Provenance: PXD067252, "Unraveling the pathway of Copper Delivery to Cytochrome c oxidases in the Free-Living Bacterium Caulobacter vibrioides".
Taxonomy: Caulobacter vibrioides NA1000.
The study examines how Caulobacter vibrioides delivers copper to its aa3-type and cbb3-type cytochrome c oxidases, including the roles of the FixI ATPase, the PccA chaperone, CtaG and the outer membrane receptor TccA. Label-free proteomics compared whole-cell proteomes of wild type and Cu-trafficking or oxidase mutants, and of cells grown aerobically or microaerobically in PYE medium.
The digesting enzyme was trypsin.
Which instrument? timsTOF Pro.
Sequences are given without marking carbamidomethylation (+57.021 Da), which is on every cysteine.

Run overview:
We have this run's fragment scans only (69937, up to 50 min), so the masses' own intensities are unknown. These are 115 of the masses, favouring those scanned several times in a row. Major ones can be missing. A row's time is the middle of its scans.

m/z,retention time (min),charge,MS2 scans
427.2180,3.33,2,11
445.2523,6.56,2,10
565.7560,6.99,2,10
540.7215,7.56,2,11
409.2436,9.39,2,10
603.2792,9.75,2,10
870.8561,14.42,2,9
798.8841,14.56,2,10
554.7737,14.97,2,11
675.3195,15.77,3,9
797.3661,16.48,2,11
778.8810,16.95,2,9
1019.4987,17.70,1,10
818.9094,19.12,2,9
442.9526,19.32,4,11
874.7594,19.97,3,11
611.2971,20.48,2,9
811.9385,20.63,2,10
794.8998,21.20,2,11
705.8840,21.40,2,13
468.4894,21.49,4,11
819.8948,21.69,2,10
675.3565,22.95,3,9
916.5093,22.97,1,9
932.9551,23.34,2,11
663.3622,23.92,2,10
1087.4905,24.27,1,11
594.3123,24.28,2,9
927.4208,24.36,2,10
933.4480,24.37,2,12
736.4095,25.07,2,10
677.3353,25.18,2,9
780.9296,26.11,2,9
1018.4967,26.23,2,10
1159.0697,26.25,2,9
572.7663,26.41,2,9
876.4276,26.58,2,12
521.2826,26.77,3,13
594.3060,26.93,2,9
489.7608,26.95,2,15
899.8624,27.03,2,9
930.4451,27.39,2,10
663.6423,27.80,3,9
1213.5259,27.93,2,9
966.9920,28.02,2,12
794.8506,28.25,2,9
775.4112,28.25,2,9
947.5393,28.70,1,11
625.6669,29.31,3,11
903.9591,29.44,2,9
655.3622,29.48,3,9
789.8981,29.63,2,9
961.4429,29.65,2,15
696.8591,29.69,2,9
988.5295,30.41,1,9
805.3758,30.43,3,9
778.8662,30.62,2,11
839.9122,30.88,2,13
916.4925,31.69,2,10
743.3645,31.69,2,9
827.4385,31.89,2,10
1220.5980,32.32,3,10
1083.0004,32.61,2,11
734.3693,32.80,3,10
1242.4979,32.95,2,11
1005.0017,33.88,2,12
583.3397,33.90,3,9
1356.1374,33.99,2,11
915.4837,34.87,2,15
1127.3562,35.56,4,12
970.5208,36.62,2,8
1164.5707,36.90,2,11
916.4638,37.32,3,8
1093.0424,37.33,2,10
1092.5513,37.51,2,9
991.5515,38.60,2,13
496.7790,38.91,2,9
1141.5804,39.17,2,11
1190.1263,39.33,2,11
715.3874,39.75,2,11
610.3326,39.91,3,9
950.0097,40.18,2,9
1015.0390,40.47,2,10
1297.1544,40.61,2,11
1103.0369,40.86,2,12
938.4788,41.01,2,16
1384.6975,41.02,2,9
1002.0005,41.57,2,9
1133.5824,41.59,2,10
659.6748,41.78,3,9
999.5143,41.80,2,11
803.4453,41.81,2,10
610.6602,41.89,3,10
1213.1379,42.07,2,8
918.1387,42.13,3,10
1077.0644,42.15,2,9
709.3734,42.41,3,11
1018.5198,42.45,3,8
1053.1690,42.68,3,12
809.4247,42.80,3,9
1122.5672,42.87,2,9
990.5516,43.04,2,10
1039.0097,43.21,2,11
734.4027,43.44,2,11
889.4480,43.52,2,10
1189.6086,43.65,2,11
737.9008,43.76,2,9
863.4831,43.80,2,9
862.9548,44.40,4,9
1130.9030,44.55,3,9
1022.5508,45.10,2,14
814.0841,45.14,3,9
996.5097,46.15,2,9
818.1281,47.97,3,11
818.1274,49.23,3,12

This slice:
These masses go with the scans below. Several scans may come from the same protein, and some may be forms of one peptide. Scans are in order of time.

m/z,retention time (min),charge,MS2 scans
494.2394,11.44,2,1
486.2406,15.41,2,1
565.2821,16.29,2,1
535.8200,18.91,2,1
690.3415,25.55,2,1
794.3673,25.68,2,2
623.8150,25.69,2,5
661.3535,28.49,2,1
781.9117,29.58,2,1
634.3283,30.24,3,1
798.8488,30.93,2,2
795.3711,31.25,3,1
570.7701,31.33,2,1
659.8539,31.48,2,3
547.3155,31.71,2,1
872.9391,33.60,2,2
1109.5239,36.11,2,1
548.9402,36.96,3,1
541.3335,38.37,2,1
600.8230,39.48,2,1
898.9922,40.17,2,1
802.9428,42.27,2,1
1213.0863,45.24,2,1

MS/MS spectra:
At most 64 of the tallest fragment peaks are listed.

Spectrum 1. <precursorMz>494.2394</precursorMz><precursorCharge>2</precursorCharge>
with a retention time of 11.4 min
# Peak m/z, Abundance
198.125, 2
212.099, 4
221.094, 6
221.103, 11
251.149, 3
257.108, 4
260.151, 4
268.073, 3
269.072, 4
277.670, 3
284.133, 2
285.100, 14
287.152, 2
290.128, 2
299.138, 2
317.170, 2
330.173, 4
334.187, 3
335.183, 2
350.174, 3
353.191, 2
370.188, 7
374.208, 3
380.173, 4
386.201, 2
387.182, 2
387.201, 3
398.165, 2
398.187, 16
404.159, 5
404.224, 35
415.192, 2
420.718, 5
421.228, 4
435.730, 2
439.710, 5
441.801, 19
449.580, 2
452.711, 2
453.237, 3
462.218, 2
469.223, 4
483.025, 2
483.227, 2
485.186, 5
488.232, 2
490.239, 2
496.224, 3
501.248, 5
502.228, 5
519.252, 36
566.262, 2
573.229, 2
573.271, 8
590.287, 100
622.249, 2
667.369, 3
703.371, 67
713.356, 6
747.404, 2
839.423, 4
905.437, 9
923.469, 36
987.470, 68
Top hit: HM[+15.9949]AEKEAR - 70%
Fragment annotation: 221.103 [b2-CH4SO], 257.108 [a2], 285.100 [b2], 485.186 [b4], 703.371 [y6], 987.470 [p]

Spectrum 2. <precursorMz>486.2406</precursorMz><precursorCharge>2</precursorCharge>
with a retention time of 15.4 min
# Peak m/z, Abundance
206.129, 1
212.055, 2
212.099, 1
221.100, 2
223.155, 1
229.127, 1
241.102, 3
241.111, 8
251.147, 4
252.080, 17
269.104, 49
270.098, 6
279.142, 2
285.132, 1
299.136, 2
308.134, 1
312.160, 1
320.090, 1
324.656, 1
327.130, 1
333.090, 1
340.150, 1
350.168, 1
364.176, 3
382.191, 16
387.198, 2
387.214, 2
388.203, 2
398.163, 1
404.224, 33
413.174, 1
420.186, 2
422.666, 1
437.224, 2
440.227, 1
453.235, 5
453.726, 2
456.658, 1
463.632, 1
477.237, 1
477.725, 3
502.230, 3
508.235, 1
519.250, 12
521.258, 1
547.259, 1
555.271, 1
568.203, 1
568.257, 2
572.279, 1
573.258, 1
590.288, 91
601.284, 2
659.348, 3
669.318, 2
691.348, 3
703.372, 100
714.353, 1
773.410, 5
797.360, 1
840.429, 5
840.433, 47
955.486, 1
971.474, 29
Top hit: HMAEKEAR - 65%
Fragment annotation: 229.127 [y2-NH3], 241.111 [a2], 269.104 [b2], 340.150 [b3], 477.237 [p-H2O^2+], 477.725 [p-NH3^2+], 703.372 [y6], 797.360 [b7], 971.474 [p]

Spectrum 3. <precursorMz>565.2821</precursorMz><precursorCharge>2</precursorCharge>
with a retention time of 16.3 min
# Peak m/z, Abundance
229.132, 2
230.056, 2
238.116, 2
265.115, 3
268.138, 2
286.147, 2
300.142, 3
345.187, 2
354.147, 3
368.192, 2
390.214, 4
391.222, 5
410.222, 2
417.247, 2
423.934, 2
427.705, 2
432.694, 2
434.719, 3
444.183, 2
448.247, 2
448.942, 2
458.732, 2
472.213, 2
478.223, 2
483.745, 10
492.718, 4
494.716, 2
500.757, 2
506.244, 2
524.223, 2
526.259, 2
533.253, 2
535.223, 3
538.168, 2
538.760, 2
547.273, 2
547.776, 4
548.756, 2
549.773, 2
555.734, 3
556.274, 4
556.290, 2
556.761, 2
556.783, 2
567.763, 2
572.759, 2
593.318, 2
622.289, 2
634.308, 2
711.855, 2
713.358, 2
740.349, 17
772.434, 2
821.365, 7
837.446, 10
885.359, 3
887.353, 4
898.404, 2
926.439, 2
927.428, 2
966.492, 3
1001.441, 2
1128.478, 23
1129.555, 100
Top hit: YEGRPHWGK - 99%
Fragment annotation: 265.115 [a2], 390.214 [y3], 483.745 [y8^2+], 506.244 [b4], 556.274 [p-H2O^2+], 556.761 [p-NH3^2+], 740.349 [b6], 837.446 [y7], 926.439 [b7], 966.492 [y8], 1129.555 [p]

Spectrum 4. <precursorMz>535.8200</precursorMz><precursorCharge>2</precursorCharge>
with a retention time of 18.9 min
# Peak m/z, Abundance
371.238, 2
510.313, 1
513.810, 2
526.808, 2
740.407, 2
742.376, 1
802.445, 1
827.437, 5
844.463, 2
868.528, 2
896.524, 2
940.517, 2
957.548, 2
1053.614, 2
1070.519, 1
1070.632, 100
Top hit: LLSTERPVR - 99%
Fragment annotation: 371.238 [y3], 510.313 [y4-NH3], 526.808 [p-H2O^2+], 740.407 [y6-NH3], 827.437 [y7-NH3], 844.463 [y7], 868.528 [a8], 896.524 [b8], 940.517 [y8-NH3], 957.548 [y8], 1070.632 [p]

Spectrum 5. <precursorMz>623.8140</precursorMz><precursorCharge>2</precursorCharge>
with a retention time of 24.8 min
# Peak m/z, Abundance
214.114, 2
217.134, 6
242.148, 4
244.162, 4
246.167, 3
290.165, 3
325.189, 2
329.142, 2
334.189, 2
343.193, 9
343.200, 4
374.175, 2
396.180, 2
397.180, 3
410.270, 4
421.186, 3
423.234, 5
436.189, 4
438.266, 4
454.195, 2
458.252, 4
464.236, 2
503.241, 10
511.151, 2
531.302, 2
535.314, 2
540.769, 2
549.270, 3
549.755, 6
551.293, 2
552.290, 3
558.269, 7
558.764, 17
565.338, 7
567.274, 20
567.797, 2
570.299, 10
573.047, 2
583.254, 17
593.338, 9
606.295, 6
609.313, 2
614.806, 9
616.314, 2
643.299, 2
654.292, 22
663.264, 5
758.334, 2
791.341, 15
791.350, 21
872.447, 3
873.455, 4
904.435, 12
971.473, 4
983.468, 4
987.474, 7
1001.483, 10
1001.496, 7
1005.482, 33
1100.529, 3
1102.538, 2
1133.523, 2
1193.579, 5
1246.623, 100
Top hit: IQTIHAFCEK - 99%
Fragment annotation: 242.148 [b2], 325.189 [b3-H2O], 343.200 [b3], 396.180 [y6^2+], 423.234 [int. TIHA], 436.189 [y3], 438.266 [b4-H2O], 503.241 [y8^2+], 558.269 [y9-H2O^2+], 558.764 [y9-NH3^2+], 567.274 [y9^2+], 583.254 [y4], 593.338 [b5], 614.806 [p-H2O^2+], 654.292 [y5], 791.350 [y6], 904.435 [y7], 971.473 [b8], 987.474 [y8-H2O], 1005.482 [y8], 1100.529 [b9], 1133.523 [y9], 1246.623 [p]

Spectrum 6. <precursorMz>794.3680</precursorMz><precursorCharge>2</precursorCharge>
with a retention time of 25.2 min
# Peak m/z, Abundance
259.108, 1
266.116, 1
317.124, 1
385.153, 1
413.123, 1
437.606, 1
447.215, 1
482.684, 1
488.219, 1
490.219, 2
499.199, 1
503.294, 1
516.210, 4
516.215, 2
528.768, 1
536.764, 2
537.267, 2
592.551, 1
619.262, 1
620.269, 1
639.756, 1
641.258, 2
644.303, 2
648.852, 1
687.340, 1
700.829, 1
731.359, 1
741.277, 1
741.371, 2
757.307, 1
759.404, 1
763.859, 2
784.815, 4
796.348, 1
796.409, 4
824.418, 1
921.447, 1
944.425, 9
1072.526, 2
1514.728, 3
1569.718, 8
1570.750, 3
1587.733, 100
Top hit: EAWEKPLDEEGER - 90%
Fragment annotation: 490.219 [y4], 516.210 [b4], 536.764 [y9^2+], 537.267 [y9^2+ 13C], 619.262 [y5], 644.303 [b5], 741.371 [b6], 944.425 [y8], 1072.526 [y9], 1587.733 [p]

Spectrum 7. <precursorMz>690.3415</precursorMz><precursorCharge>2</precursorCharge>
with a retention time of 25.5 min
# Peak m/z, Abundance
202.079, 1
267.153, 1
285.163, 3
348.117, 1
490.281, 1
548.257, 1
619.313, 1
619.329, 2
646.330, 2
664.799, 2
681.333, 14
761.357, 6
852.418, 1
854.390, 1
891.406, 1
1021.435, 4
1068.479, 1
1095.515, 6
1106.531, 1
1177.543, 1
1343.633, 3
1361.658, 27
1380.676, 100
Top hit: QRPTYDEMLAR - 99%
Fragment annotation: 267.153 [b2-H2O], 285.163 [b2], 490.281 [y4], 548.257 [y9^2+], 619.329 [y5], 646.330 [b5], 681.333 [p-H2O^2+], 761.357 [b6], 1021.435 [b8], 1095.515 [y9]

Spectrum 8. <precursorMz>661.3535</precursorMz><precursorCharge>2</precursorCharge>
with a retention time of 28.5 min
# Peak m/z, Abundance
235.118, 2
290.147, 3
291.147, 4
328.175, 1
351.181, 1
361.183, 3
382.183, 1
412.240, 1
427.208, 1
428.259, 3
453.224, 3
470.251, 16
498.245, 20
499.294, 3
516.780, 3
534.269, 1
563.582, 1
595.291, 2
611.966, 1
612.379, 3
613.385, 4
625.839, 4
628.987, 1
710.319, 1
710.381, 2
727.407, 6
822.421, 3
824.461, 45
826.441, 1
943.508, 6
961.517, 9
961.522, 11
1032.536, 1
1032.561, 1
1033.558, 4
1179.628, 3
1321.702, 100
Top hit: AAFAHPDIAPGVR - 99%
Fragment annotation: 235.118 [int. HP], 290.147 [b3], 361.183 [b4], 427.208 [int. AFAH], 428.259 [y4], 453.224 [int. FAHP], 470.251 [a5], 498.245 [b5], 499.294 [y5], 516.780 [y10^2+], 595.291 [b6], 612.379 [y6], 625.839 [y12^2+], 710.319 [b7], 710.381 [y7-NH3], 727.407 [y7], 824.461 [y8], 943.508 [y9-H2O], 961.522 [y9], 1032.561 [y10], 1179.628 [y11], 1321.702 [p]

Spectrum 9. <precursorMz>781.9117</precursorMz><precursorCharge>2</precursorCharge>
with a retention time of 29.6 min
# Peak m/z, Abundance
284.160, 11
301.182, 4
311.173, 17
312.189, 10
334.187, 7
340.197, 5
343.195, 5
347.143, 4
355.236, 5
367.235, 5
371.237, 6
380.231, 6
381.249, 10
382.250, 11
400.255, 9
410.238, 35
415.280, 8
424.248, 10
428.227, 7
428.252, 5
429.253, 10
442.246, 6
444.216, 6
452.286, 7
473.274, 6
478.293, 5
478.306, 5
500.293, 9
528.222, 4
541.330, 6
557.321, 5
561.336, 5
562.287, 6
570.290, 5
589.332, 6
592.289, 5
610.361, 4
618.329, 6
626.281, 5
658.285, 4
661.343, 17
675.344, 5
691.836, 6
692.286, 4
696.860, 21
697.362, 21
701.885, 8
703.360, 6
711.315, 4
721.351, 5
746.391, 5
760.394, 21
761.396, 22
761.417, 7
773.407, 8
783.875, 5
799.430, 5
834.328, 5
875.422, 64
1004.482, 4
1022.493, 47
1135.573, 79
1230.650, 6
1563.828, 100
Top hit: AVASVLFDGGGKQDAK - 99%
Fragment annotation: 311.173 [b4-H2O], 400.255 [a5], 410.238 [b5-H2O], 428.252 [b5], 444.216 [y4-NH3], 541.330 [b6], 589.332 [y5], 661.343 [y13^2+], 696.860 [y14^2+], 697.362 [y14^2+ 13C], 746.391 [y15^2+], 760.394 [y8], 773.407 [p-NH3^2+], 875.422 [y9], 1004.482 [y10-H2O], 1022.493 [y10], 1135.573 [y11], 1230.650 [b13]

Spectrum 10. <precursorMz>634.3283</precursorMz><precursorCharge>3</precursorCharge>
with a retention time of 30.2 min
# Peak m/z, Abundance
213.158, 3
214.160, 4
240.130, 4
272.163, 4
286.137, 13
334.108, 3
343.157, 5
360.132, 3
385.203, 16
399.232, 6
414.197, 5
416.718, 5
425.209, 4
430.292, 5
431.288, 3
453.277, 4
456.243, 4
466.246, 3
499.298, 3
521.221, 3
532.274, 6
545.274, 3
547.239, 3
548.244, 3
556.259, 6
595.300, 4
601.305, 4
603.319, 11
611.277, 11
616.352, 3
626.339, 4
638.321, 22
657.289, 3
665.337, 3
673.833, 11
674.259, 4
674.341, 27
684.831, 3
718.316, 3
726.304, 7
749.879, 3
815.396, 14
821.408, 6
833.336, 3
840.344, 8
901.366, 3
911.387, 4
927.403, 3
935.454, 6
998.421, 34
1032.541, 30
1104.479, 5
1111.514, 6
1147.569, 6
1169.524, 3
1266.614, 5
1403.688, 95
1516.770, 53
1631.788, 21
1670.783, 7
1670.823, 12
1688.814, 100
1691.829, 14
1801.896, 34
Top hit: VLGDLGAGADTVSEGEVRR - 99%
Fragment annotation: 213.158 [b2], 286.137 [int. LGD], 385.203 [b4], 416.718 [y7^2+], 430.292 [y3], 466.246 [y8^2+], 601.305 [y11-NH3^2+], 616.352 [y5], 626.339 [b7], 638.321 [y12^2+], 673.833 [y13^2+], 749.879 [y15-H2O^2+], 815.396 [y7-NH3], 1032.541 [y9], 1147.569 [y10], 1403.688 [y14], 1516.770 [y15], 1631.788 [y16], 1670.823 [y17-H2O], 1688.814 [y17], 1801.896 [y18]
Apparently also in the isolation window: TGISANDWYDK [z=2] - 611.277 [y4], 726.304 [y5], 911.387 [y7], 998.421 [y8]

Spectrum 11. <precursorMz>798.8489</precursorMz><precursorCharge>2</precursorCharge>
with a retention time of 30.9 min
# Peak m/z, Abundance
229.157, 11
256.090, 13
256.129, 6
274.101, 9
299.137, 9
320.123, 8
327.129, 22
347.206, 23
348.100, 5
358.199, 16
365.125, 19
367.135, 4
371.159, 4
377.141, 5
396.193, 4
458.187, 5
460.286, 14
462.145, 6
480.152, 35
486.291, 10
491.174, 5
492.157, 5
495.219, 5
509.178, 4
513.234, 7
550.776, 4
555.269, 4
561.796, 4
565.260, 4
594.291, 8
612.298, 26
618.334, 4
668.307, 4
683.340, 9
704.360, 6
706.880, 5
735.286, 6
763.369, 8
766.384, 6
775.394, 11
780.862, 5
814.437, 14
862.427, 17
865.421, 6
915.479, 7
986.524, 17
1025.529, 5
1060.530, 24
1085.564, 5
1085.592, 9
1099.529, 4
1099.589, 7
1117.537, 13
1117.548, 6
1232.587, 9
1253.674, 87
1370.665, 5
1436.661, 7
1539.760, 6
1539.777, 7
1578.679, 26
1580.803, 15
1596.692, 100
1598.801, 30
Top hit: CGFDGPTSAEDLATR - 99%
Fragment annotation: 256.129 [int. GPT], 320.123 [int. GFD], 347.206 [y3], 365.125 [b3], 460.286 [y4], 462.145 [b4-H2O], 480.152 [b4], 704.360 [y6], 735.286 [b7], 775.394 [y7], 862.427 [y8], 1060.530 [y10], 1099.529 [y11-H2O], 1117.548 [y11], 1232.587 [y12], 1436.661 [y14], 1596.692 [p]

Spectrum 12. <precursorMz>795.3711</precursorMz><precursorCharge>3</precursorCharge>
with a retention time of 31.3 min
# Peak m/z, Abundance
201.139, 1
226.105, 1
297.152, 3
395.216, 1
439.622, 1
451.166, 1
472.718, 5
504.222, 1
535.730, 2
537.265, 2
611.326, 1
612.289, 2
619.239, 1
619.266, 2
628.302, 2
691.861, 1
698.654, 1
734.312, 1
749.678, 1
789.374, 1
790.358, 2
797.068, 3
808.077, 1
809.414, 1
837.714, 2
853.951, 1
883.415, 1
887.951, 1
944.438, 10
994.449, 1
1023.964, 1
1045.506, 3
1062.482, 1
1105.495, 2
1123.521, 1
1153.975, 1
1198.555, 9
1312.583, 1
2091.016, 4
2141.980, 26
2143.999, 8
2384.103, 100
Against scan 6, the neutral mass is about 796.37 Da heavier. The peaks in common include that scan's y5 and y8. Moved by the same mass: that scan's b4 to 1312.583 (b11 here).
Top hit: ELPGEDREAWEKPLDEEGER - 90%
Fragment annotation: 472.718 [y8^2+], 619.266 [y5], 789.374 [p-H2O^3+], 883.415 [b15^2+], 944.438 [y8], 994.449 [y16^2+], 1062.482 [y18-H2O^2+], 1105.495 [b19^2+], 1312.583 [b11], 2141.980 [y18], 2384.103 [p]

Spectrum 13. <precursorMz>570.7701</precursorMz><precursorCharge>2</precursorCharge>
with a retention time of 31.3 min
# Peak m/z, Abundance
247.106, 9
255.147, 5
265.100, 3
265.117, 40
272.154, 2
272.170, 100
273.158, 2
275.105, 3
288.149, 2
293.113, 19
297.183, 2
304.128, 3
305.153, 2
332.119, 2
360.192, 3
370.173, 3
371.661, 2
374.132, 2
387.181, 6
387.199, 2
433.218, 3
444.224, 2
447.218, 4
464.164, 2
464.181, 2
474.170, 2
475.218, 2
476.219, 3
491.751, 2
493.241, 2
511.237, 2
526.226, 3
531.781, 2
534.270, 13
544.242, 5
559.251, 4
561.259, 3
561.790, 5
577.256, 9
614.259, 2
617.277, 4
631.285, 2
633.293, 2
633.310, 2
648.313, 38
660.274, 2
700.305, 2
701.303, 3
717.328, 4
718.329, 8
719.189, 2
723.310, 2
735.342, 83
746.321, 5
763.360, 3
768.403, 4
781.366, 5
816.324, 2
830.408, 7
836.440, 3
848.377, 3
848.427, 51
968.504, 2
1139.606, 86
Top hit: EYLSNFDPR - 99%
Fragment annotation: 255.147 [y2-NH3], 265.117 [a2], 272.170 [y2], 275.105 [b2-H2O], 293.113 [b2], 370.173 [y3-NH3], 387.199 [y3], 464.181 [int. SNFD], 475.218 [b4-H2O], 534.270 [y4], 631.285 [y5-NH3], 648.313 [y5], 717.328 [y6-H2O], 735.342 [y6], 830.408 [y7-H2O], 848.427 [y7]

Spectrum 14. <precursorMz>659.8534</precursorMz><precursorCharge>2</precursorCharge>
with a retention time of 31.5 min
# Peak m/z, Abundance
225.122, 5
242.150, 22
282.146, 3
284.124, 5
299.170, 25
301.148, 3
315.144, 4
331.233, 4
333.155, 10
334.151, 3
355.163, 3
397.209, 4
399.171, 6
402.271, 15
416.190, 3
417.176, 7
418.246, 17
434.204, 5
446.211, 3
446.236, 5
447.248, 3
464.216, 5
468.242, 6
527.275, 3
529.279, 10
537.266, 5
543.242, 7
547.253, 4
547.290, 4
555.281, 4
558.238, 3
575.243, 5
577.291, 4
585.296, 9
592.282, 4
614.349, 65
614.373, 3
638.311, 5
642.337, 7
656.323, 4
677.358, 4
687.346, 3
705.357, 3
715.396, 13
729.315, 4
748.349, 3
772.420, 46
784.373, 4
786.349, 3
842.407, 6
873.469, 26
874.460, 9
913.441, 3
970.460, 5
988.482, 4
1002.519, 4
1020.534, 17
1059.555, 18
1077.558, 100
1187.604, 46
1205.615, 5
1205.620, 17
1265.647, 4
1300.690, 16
Top hit: IQGFTGTPDAIAK - 99%
Fragment annotation: 225.122 [b2-NH3], 242.150 [b2], 282.146 [b3-NH3], 284.124 [int. PDA], 299.170 [b3], 331.233 [y3], 333.155 [int. QGF], 397.209 [int. PDAI], 402.271 [y4], 418.246 [a4], 434.204 [int. QGFT], 446.236 [b4], 468.242 [int. PDAIA], 529.279 [b5-H2O], 547.290 [b5], 614.349 [y6], 677.358 [a7], 687.346 [b7-H2O], 705.357 [b7], 715.396 [y7], 772.420 [y8], 873.469 [y9], 970.460 [b10-H2O], 988.482 [b10], 1002.519 [y10-H2O], 1020.534 [y10], 1059.555 [y11-H2O], 1077.558 [y11], 1187.604 [y12-H2O], 1205.615 [y12]

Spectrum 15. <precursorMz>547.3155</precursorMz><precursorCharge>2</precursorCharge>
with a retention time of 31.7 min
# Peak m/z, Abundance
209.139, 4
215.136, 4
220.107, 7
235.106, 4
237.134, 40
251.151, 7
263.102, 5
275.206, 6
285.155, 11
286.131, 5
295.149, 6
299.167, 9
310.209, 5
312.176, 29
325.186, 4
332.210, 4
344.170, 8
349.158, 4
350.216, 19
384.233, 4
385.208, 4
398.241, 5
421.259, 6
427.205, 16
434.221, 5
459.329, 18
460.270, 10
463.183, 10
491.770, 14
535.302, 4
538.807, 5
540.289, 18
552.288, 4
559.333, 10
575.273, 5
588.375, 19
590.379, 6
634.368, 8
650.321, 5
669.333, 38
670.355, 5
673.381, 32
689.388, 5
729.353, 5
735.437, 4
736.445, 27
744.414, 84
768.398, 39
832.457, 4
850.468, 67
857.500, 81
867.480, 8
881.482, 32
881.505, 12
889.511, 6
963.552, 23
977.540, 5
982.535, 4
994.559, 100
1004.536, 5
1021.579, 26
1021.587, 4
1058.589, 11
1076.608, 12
Top hit: VHLANVVWR - 99%
Fragment annotation: 209.139 [a2], 237.134 [b2], 251.151 [int. HL], 285.155 [int. ANV], 332.210 [b3-H2O], 344.170 [y2-NH3], 350.216 [b3], 398.241 [int. LANV], 421.259 [b4], 460.270 [y3], 535.302 [b5], 538.807 [p-NH3^2+], 559.333 [y4], 634.368 [b6], 673.381 [y5], 744.414 [y6], 857.500 [y7], 977.540 [y8-NH3], 994.559 [y8]
Apparently also in the isolation window: LTLVELDHR [z=2] - 312.176 [y2], 427.205 [y3], 540.289 [y4], 669.333 [y5], 768.398 [y6], 881.482 [y7], 982.535 [y8]

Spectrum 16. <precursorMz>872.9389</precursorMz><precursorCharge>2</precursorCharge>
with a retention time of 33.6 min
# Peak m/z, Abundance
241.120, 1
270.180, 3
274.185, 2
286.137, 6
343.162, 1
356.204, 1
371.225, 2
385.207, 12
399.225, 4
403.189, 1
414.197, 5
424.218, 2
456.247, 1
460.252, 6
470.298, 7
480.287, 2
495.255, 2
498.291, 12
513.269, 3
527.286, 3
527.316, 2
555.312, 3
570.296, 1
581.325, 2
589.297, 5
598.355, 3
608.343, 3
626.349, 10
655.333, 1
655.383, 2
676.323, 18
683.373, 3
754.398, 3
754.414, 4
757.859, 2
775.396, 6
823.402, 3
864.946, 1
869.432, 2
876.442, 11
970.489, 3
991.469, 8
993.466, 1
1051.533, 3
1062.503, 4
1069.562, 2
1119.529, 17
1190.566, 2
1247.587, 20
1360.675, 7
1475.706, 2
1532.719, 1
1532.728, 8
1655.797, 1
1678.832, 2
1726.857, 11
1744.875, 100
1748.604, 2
Compared with scan 10, the neutral mass is about 156.10 Da lighter. Shared peaks include scan 10's b4 and b7. Moved by the same mass: scan 10's y3 to 274.185 (y2 here), y5 to 460.252 (y4 here), y9 to 876.442 (y8 here), y10 to 991.469 (y9 here), y14 to 1247.587 (y13 here).
Top hit: VLGDLGAGADTVSEGEVR - 99%
Fragment annotation: 270.180 [b3], 274.185 [y2], 286.137 [int. LGD], 343.162 [int. GDLG], 385.207 [b4], 399.225 [int. LGDL], 460.252 [y4], 470.298 [a5], 480.287 [b5-H2O], 498.291 [b5], 527.316 [a6], 555.312 [b6], 589.297 [y5], 598.355 [a7], 608.343 [b7-H2O], 626.349 [b7], 676.323 [y6], 683.373 [b8], 754.414 [b9], 757.859 [y16-H2O^2+], 775.396 [y7], 823.402 [y17^2+], 869.432 [b10], 876.442 [y8], 970.489 [b11], 991.469 [y9], 1051.533 [b12-H2O], 1062.503 [y10], 1069.562 [b12], 1119.529 [y11], 1190.566 [y12], 1247.587 [y13], 1360.675 [y14], 1475.706 [y15], 1532.719 [y16], 1744.875 [p]

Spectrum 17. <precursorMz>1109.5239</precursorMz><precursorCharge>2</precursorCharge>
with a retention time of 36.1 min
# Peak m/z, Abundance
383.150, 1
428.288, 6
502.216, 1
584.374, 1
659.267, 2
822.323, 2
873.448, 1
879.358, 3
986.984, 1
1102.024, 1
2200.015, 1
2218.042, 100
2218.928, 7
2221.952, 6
Top hit: MNHFEYGPQGLACEGVPLAK - 90%
Fragment annotation: 383.150 [b3], 428.288 [y4], 584.374 [y6], 659.267 [b5], 822.323 [b6], 873.448 [y8], 879.358 [b7], 986.984 [y18^2+], 2218.042 [p]

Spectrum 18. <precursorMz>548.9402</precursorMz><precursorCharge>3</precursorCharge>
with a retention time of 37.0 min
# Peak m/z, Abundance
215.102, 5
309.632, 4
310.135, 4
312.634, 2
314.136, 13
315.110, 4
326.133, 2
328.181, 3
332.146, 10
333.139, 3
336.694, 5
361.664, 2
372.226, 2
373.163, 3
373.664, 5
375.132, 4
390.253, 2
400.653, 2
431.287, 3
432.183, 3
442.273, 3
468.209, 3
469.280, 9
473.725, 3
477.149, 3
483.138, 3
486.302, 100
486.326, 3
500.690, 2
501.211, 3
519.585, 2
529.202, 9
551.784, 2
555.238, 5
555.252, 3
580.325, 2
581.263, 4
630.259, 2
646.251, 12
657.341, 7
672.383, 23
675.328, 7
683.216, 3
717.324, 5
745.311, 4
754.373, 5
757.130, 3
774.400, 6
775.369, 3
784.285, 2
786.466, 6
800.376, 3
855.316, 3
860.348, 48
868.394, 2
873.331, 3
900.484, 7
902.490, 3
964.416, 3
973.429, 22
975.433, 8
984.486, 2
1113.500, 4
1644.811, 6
Top hit: HGHPGCVDLWPLTR - 99%
Fragment annotation: 215.102 [b4^2+], 314.136 [b3-H2O], 315.110 [int. PGC], 328.181 [y5-NH3^2+], 332.146 [b3], 336.694 [y5^2+], 372.226 [y3-NH3], 373.163 [b7^2+], 375.132 [int. CVD], 468.209 [b5-H2O], 469.280 [y4-NH3], 486.302 [y4], 646.251 [b6], 657.341 [y11^2+], 672.383 [y5], 717.324 [a7], 745.311 [b7], 754.373 [y13^2+], 860.348 [b8], 900.484 [y7], 973.429 [b9], 1644.811 [p]

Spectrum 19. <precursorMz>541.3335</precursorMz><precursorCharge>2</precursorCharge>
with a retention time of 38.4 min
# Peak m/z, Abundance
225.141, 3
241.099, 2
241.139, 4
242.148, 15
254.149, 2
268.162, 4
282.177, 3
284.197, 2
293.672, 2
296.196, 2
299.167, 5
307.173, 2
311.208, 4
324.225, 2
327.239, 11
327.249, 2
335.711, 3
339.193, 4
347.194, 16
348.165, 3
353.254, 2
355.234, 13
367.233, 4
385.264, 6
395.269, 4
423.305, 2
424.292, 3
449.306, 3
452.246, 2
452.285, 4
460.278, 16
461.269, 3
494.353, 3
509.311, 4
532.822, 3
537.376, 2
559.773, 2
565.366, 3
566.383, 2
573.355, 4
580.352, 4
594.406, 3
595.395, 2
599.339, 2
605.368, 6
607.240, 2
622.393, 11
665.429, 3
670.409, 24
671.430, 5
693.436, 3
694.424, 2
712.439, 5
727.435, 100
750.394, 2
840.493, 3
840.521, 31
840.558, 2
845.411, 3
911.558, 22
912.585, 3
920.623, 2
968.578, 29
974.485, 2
Top hit: LGALGPLLAEK - 99%
Fragment annotation: 242.148 [b3], 327.239 [a4], 335.711 [y6^2+], 347.194 [y3], 355.234 [b4], 395.269 [int. PLLA], 460.278 [y4], 509.311 [b6], 532.822 [p-NH3^2+], 622.393 [b7], 670.409 [y6], 727.435 [y7], 840.521 [y8], 911.558 [y9], 968.578 [y10]

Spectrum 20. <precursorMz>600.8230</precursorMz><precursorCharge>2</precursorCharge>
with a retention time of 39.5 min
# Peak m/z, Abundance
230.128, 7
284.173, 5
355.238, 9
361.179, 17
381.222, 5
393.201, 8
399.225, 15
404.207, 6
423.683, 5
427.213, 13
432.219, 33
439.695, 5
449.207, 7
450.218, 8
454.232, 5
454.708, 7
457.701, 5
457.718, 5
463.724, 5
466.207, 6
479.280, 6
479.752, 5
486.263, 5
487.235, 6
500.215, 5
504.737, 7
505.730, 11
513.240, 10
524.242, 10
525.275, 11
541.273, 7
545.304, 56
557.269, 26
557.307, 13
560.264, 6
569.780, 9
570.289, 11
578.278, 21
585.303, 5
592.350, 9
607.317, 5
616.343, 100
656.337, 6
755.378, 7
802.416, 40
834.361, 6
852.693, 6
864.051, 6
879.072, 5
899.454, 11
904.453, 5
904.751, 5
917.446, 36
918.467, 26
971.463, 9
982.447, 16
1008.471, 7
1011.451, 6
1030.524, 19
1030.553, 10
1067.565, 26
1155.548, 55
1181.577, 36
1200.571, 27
Top hit: AVLDWALAEGR - 99%
Fragment annotation: 361.179 [y3], 393.201 [y7-NH3^2+], 399.225 [b4], 432.219 [y4], 450.218 [y8-H2O^2+], 545.304 [y5], 557.307 [a5], 585.303 [b5], 616.343 [y6], 656.337 [b6], 802.416 [y7], 899.454 [y8-H2O], 917.446 [y8], 1030.524 [y9]

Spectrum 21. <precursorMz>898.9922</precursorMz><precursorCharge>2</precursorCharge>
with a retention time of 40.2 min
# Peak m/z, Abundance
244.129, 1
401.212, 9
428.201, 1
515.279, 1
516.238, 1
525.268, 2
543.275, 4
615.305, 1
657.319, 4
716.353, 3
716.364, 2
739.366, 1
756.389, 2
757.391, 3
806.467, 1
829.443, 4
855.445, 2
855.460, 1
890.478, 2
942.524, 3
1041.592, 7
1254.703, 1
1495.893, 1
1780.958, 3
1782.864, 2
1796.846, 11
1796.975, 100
Top hit: DADKLNVVLITVDPER - 99%
Fragment annotation: 401.212 [y3], 515.279 [a5], 516.238 [y4], 525.268 [b5-H2O], 543.275 [b5], 615.305 [y5], 657.319 [b6], 716.353 [y6], 739.366 [b7-NH3], 756.389 [b7], 829.443 [y7], 855.460 [b8], 890.478 [p-NH3^2+], 942.524 [y8], 1041.592 [y9], 1254.703 [y11], 1495.893 [y13], 1796.975 [p]

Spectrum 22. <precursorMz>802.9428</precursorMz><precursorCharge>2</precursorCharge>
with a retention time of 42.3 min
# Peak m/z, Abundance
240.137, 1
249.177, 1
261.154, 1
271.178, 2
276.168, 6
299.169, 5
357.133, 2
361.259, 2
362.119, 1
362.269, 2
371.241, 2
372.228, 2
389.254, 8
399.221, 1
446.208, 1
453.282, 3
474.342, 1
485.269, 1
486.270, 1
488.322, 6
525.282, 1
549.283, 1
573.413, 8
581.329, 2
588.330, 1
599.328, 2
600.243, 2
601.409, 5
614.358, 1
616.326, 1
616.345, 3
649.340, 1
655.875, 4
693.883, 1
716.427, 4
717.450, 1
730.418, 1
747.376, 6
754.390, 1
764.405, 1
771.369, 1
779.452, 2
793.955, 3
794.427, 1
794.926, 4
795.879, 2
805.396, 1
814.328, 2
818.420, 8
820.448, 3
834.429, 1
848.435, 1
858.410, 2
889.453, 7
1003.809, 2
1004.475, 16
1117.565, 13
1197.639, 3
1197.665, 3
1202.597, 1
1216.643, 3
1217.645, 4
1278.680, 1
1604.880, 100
Top hit: KFLVIDAAMNDLVR - 99%
Fragment annotation: 276.168 [b2], 361.259 [a3], 371.241 [b3-H2O], 372.228 [b3-NH3], 389.254 [b3], 399.221 [int. VIDA], 485.269 [y4-NH3], 486.270 [b9-H2O^2+], 488.322 [b4], 573.413 [a5], 601.409 [b5], 616.345 [y5], 716.427 [b6], 747.376 [y6], 793.955 [p-H2O^2+], 794.427 [p-NH3^2+], 818.420 [y7], 889.453 [y8], 1004.475 [y9], 1117.565 [y10], 1216.643 [y11], 1217.645 [y11 13C], 1604.880 [p]

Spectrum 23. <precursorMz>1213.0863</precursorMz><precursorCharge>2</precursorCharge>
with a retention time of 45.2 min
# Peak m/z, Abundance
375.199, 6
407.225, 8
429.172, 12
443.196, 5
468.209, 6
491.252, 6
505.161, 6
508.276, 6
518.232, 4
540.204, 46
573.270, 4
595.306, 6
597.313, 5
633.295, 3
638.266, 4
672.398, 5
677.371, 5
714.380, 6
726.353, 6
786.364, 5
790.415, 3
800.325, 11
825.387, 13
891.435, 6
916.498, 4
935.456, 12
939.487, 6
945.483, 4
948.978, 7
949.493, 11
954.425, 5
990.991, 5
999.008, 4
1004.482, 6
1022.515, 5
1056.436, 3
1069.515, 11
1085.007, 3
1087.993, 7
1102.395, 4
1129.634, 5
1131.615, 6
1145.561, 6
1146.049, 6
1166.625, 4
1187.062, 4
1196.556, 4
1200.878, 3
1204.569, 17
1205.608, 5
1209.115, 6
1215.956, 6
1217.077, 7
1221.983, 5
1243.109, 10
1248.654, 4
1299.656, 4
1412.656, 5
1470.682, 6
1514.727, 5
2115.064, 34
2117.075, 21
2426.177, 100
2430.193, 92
Top hit: not identified

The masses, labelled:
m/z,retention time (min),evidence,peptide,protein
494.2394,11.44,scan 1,HM[+15.9949]AEKEAR (uncertain),"addA, if the peptide is right"
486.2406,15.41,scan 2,HMAEKEAR (uncertain),"addA, if the peptide is right"
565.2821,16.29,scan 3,YEGRPHWGK,FAD-linked oxidoreductase (A0A0H3C651)
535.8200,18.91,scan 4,LLSTERPVR,FAD-linked oxidoreductase (A0A0H3C651)
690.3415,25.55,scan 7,QRPTYDEMLAR,lysA
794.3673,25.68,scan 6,EAWEKPLDEEGER,addA
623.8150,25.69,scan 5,IQTIHAFCEK,addA
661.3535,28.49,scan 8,AAFAHPDIAPGVR,addA
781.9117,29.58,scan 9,AVASVLFDGGGKQDAK,addA
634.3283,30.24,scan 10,VLGDLGAGADTVSEGEVRR,lysA
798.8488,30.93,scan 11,CGFDGPTSAEDLATR,addA
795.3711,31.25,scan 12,ELPGEDREAWEKPLDEEGER,addA
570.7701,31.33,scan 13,EYLSNFDPR,SCO1/SenC family protein (A0A0H3CC20)
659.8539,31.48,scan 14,IQGFTGTPDAIAK,SCO1/SenC family protein (A0A0H3CC20)
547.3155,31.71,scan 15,VHLANVVWR,dgrA
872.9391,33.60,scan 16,VLGDLGAGADTVSEGEVR,lysA
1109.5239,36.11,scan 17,MNHFEYGPQGLACEGVPLAK,lysA
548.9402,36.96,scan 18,HGHPGCVDLWPLTR,addA
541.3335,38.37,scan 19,LGALGPLLAEK,FAD-linked oxidoreductase (A0A0H3C651)
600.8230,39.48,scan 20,AVLDWALAEGR,addA
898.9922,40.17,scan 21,DADKLNVVLITVDPER,SCO1/SenC family protein (A0A0H3CC20)
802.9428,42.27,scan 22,KFLVIDAAMNDLVR,lysA
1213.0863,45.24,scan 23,unknown,-

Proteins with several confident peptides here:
- Scans 3, 4 and 19: 3 peptides of FAD-linked oxidoreductase (CCNA_01277, A0A0H3C651). These scans cover residues 128-138, 326-334 and 416-424 of its 468 residues.
- Scans 5, 6, 8, 9, 11, 12, 18 and 20: 8 peptides of DNA 3'-5' helicase (addA, A0A0H3CCR6). These scans cover residues 117-126, 222-236, 248-263, 523-556, 700-710 and 898-910 of its 1153 residues. Scans 1 and 2 may belong here too.
- Scans 7, 10, 16, 17 and 22: 5 peptides of Diaminopimelate decarboxylase (lysA, A0A0H3C9G7). These scans cover residues 1-20, 73-91, 304-317 and 404-414 of its 421 residues.
- Scans 13, 14 and 21: 3 peptides of SCO1/SenC family protein (CCNA_03618, A0A0H3CC20). These scans cover residues 88-103 and 111-132 of its 190 residues.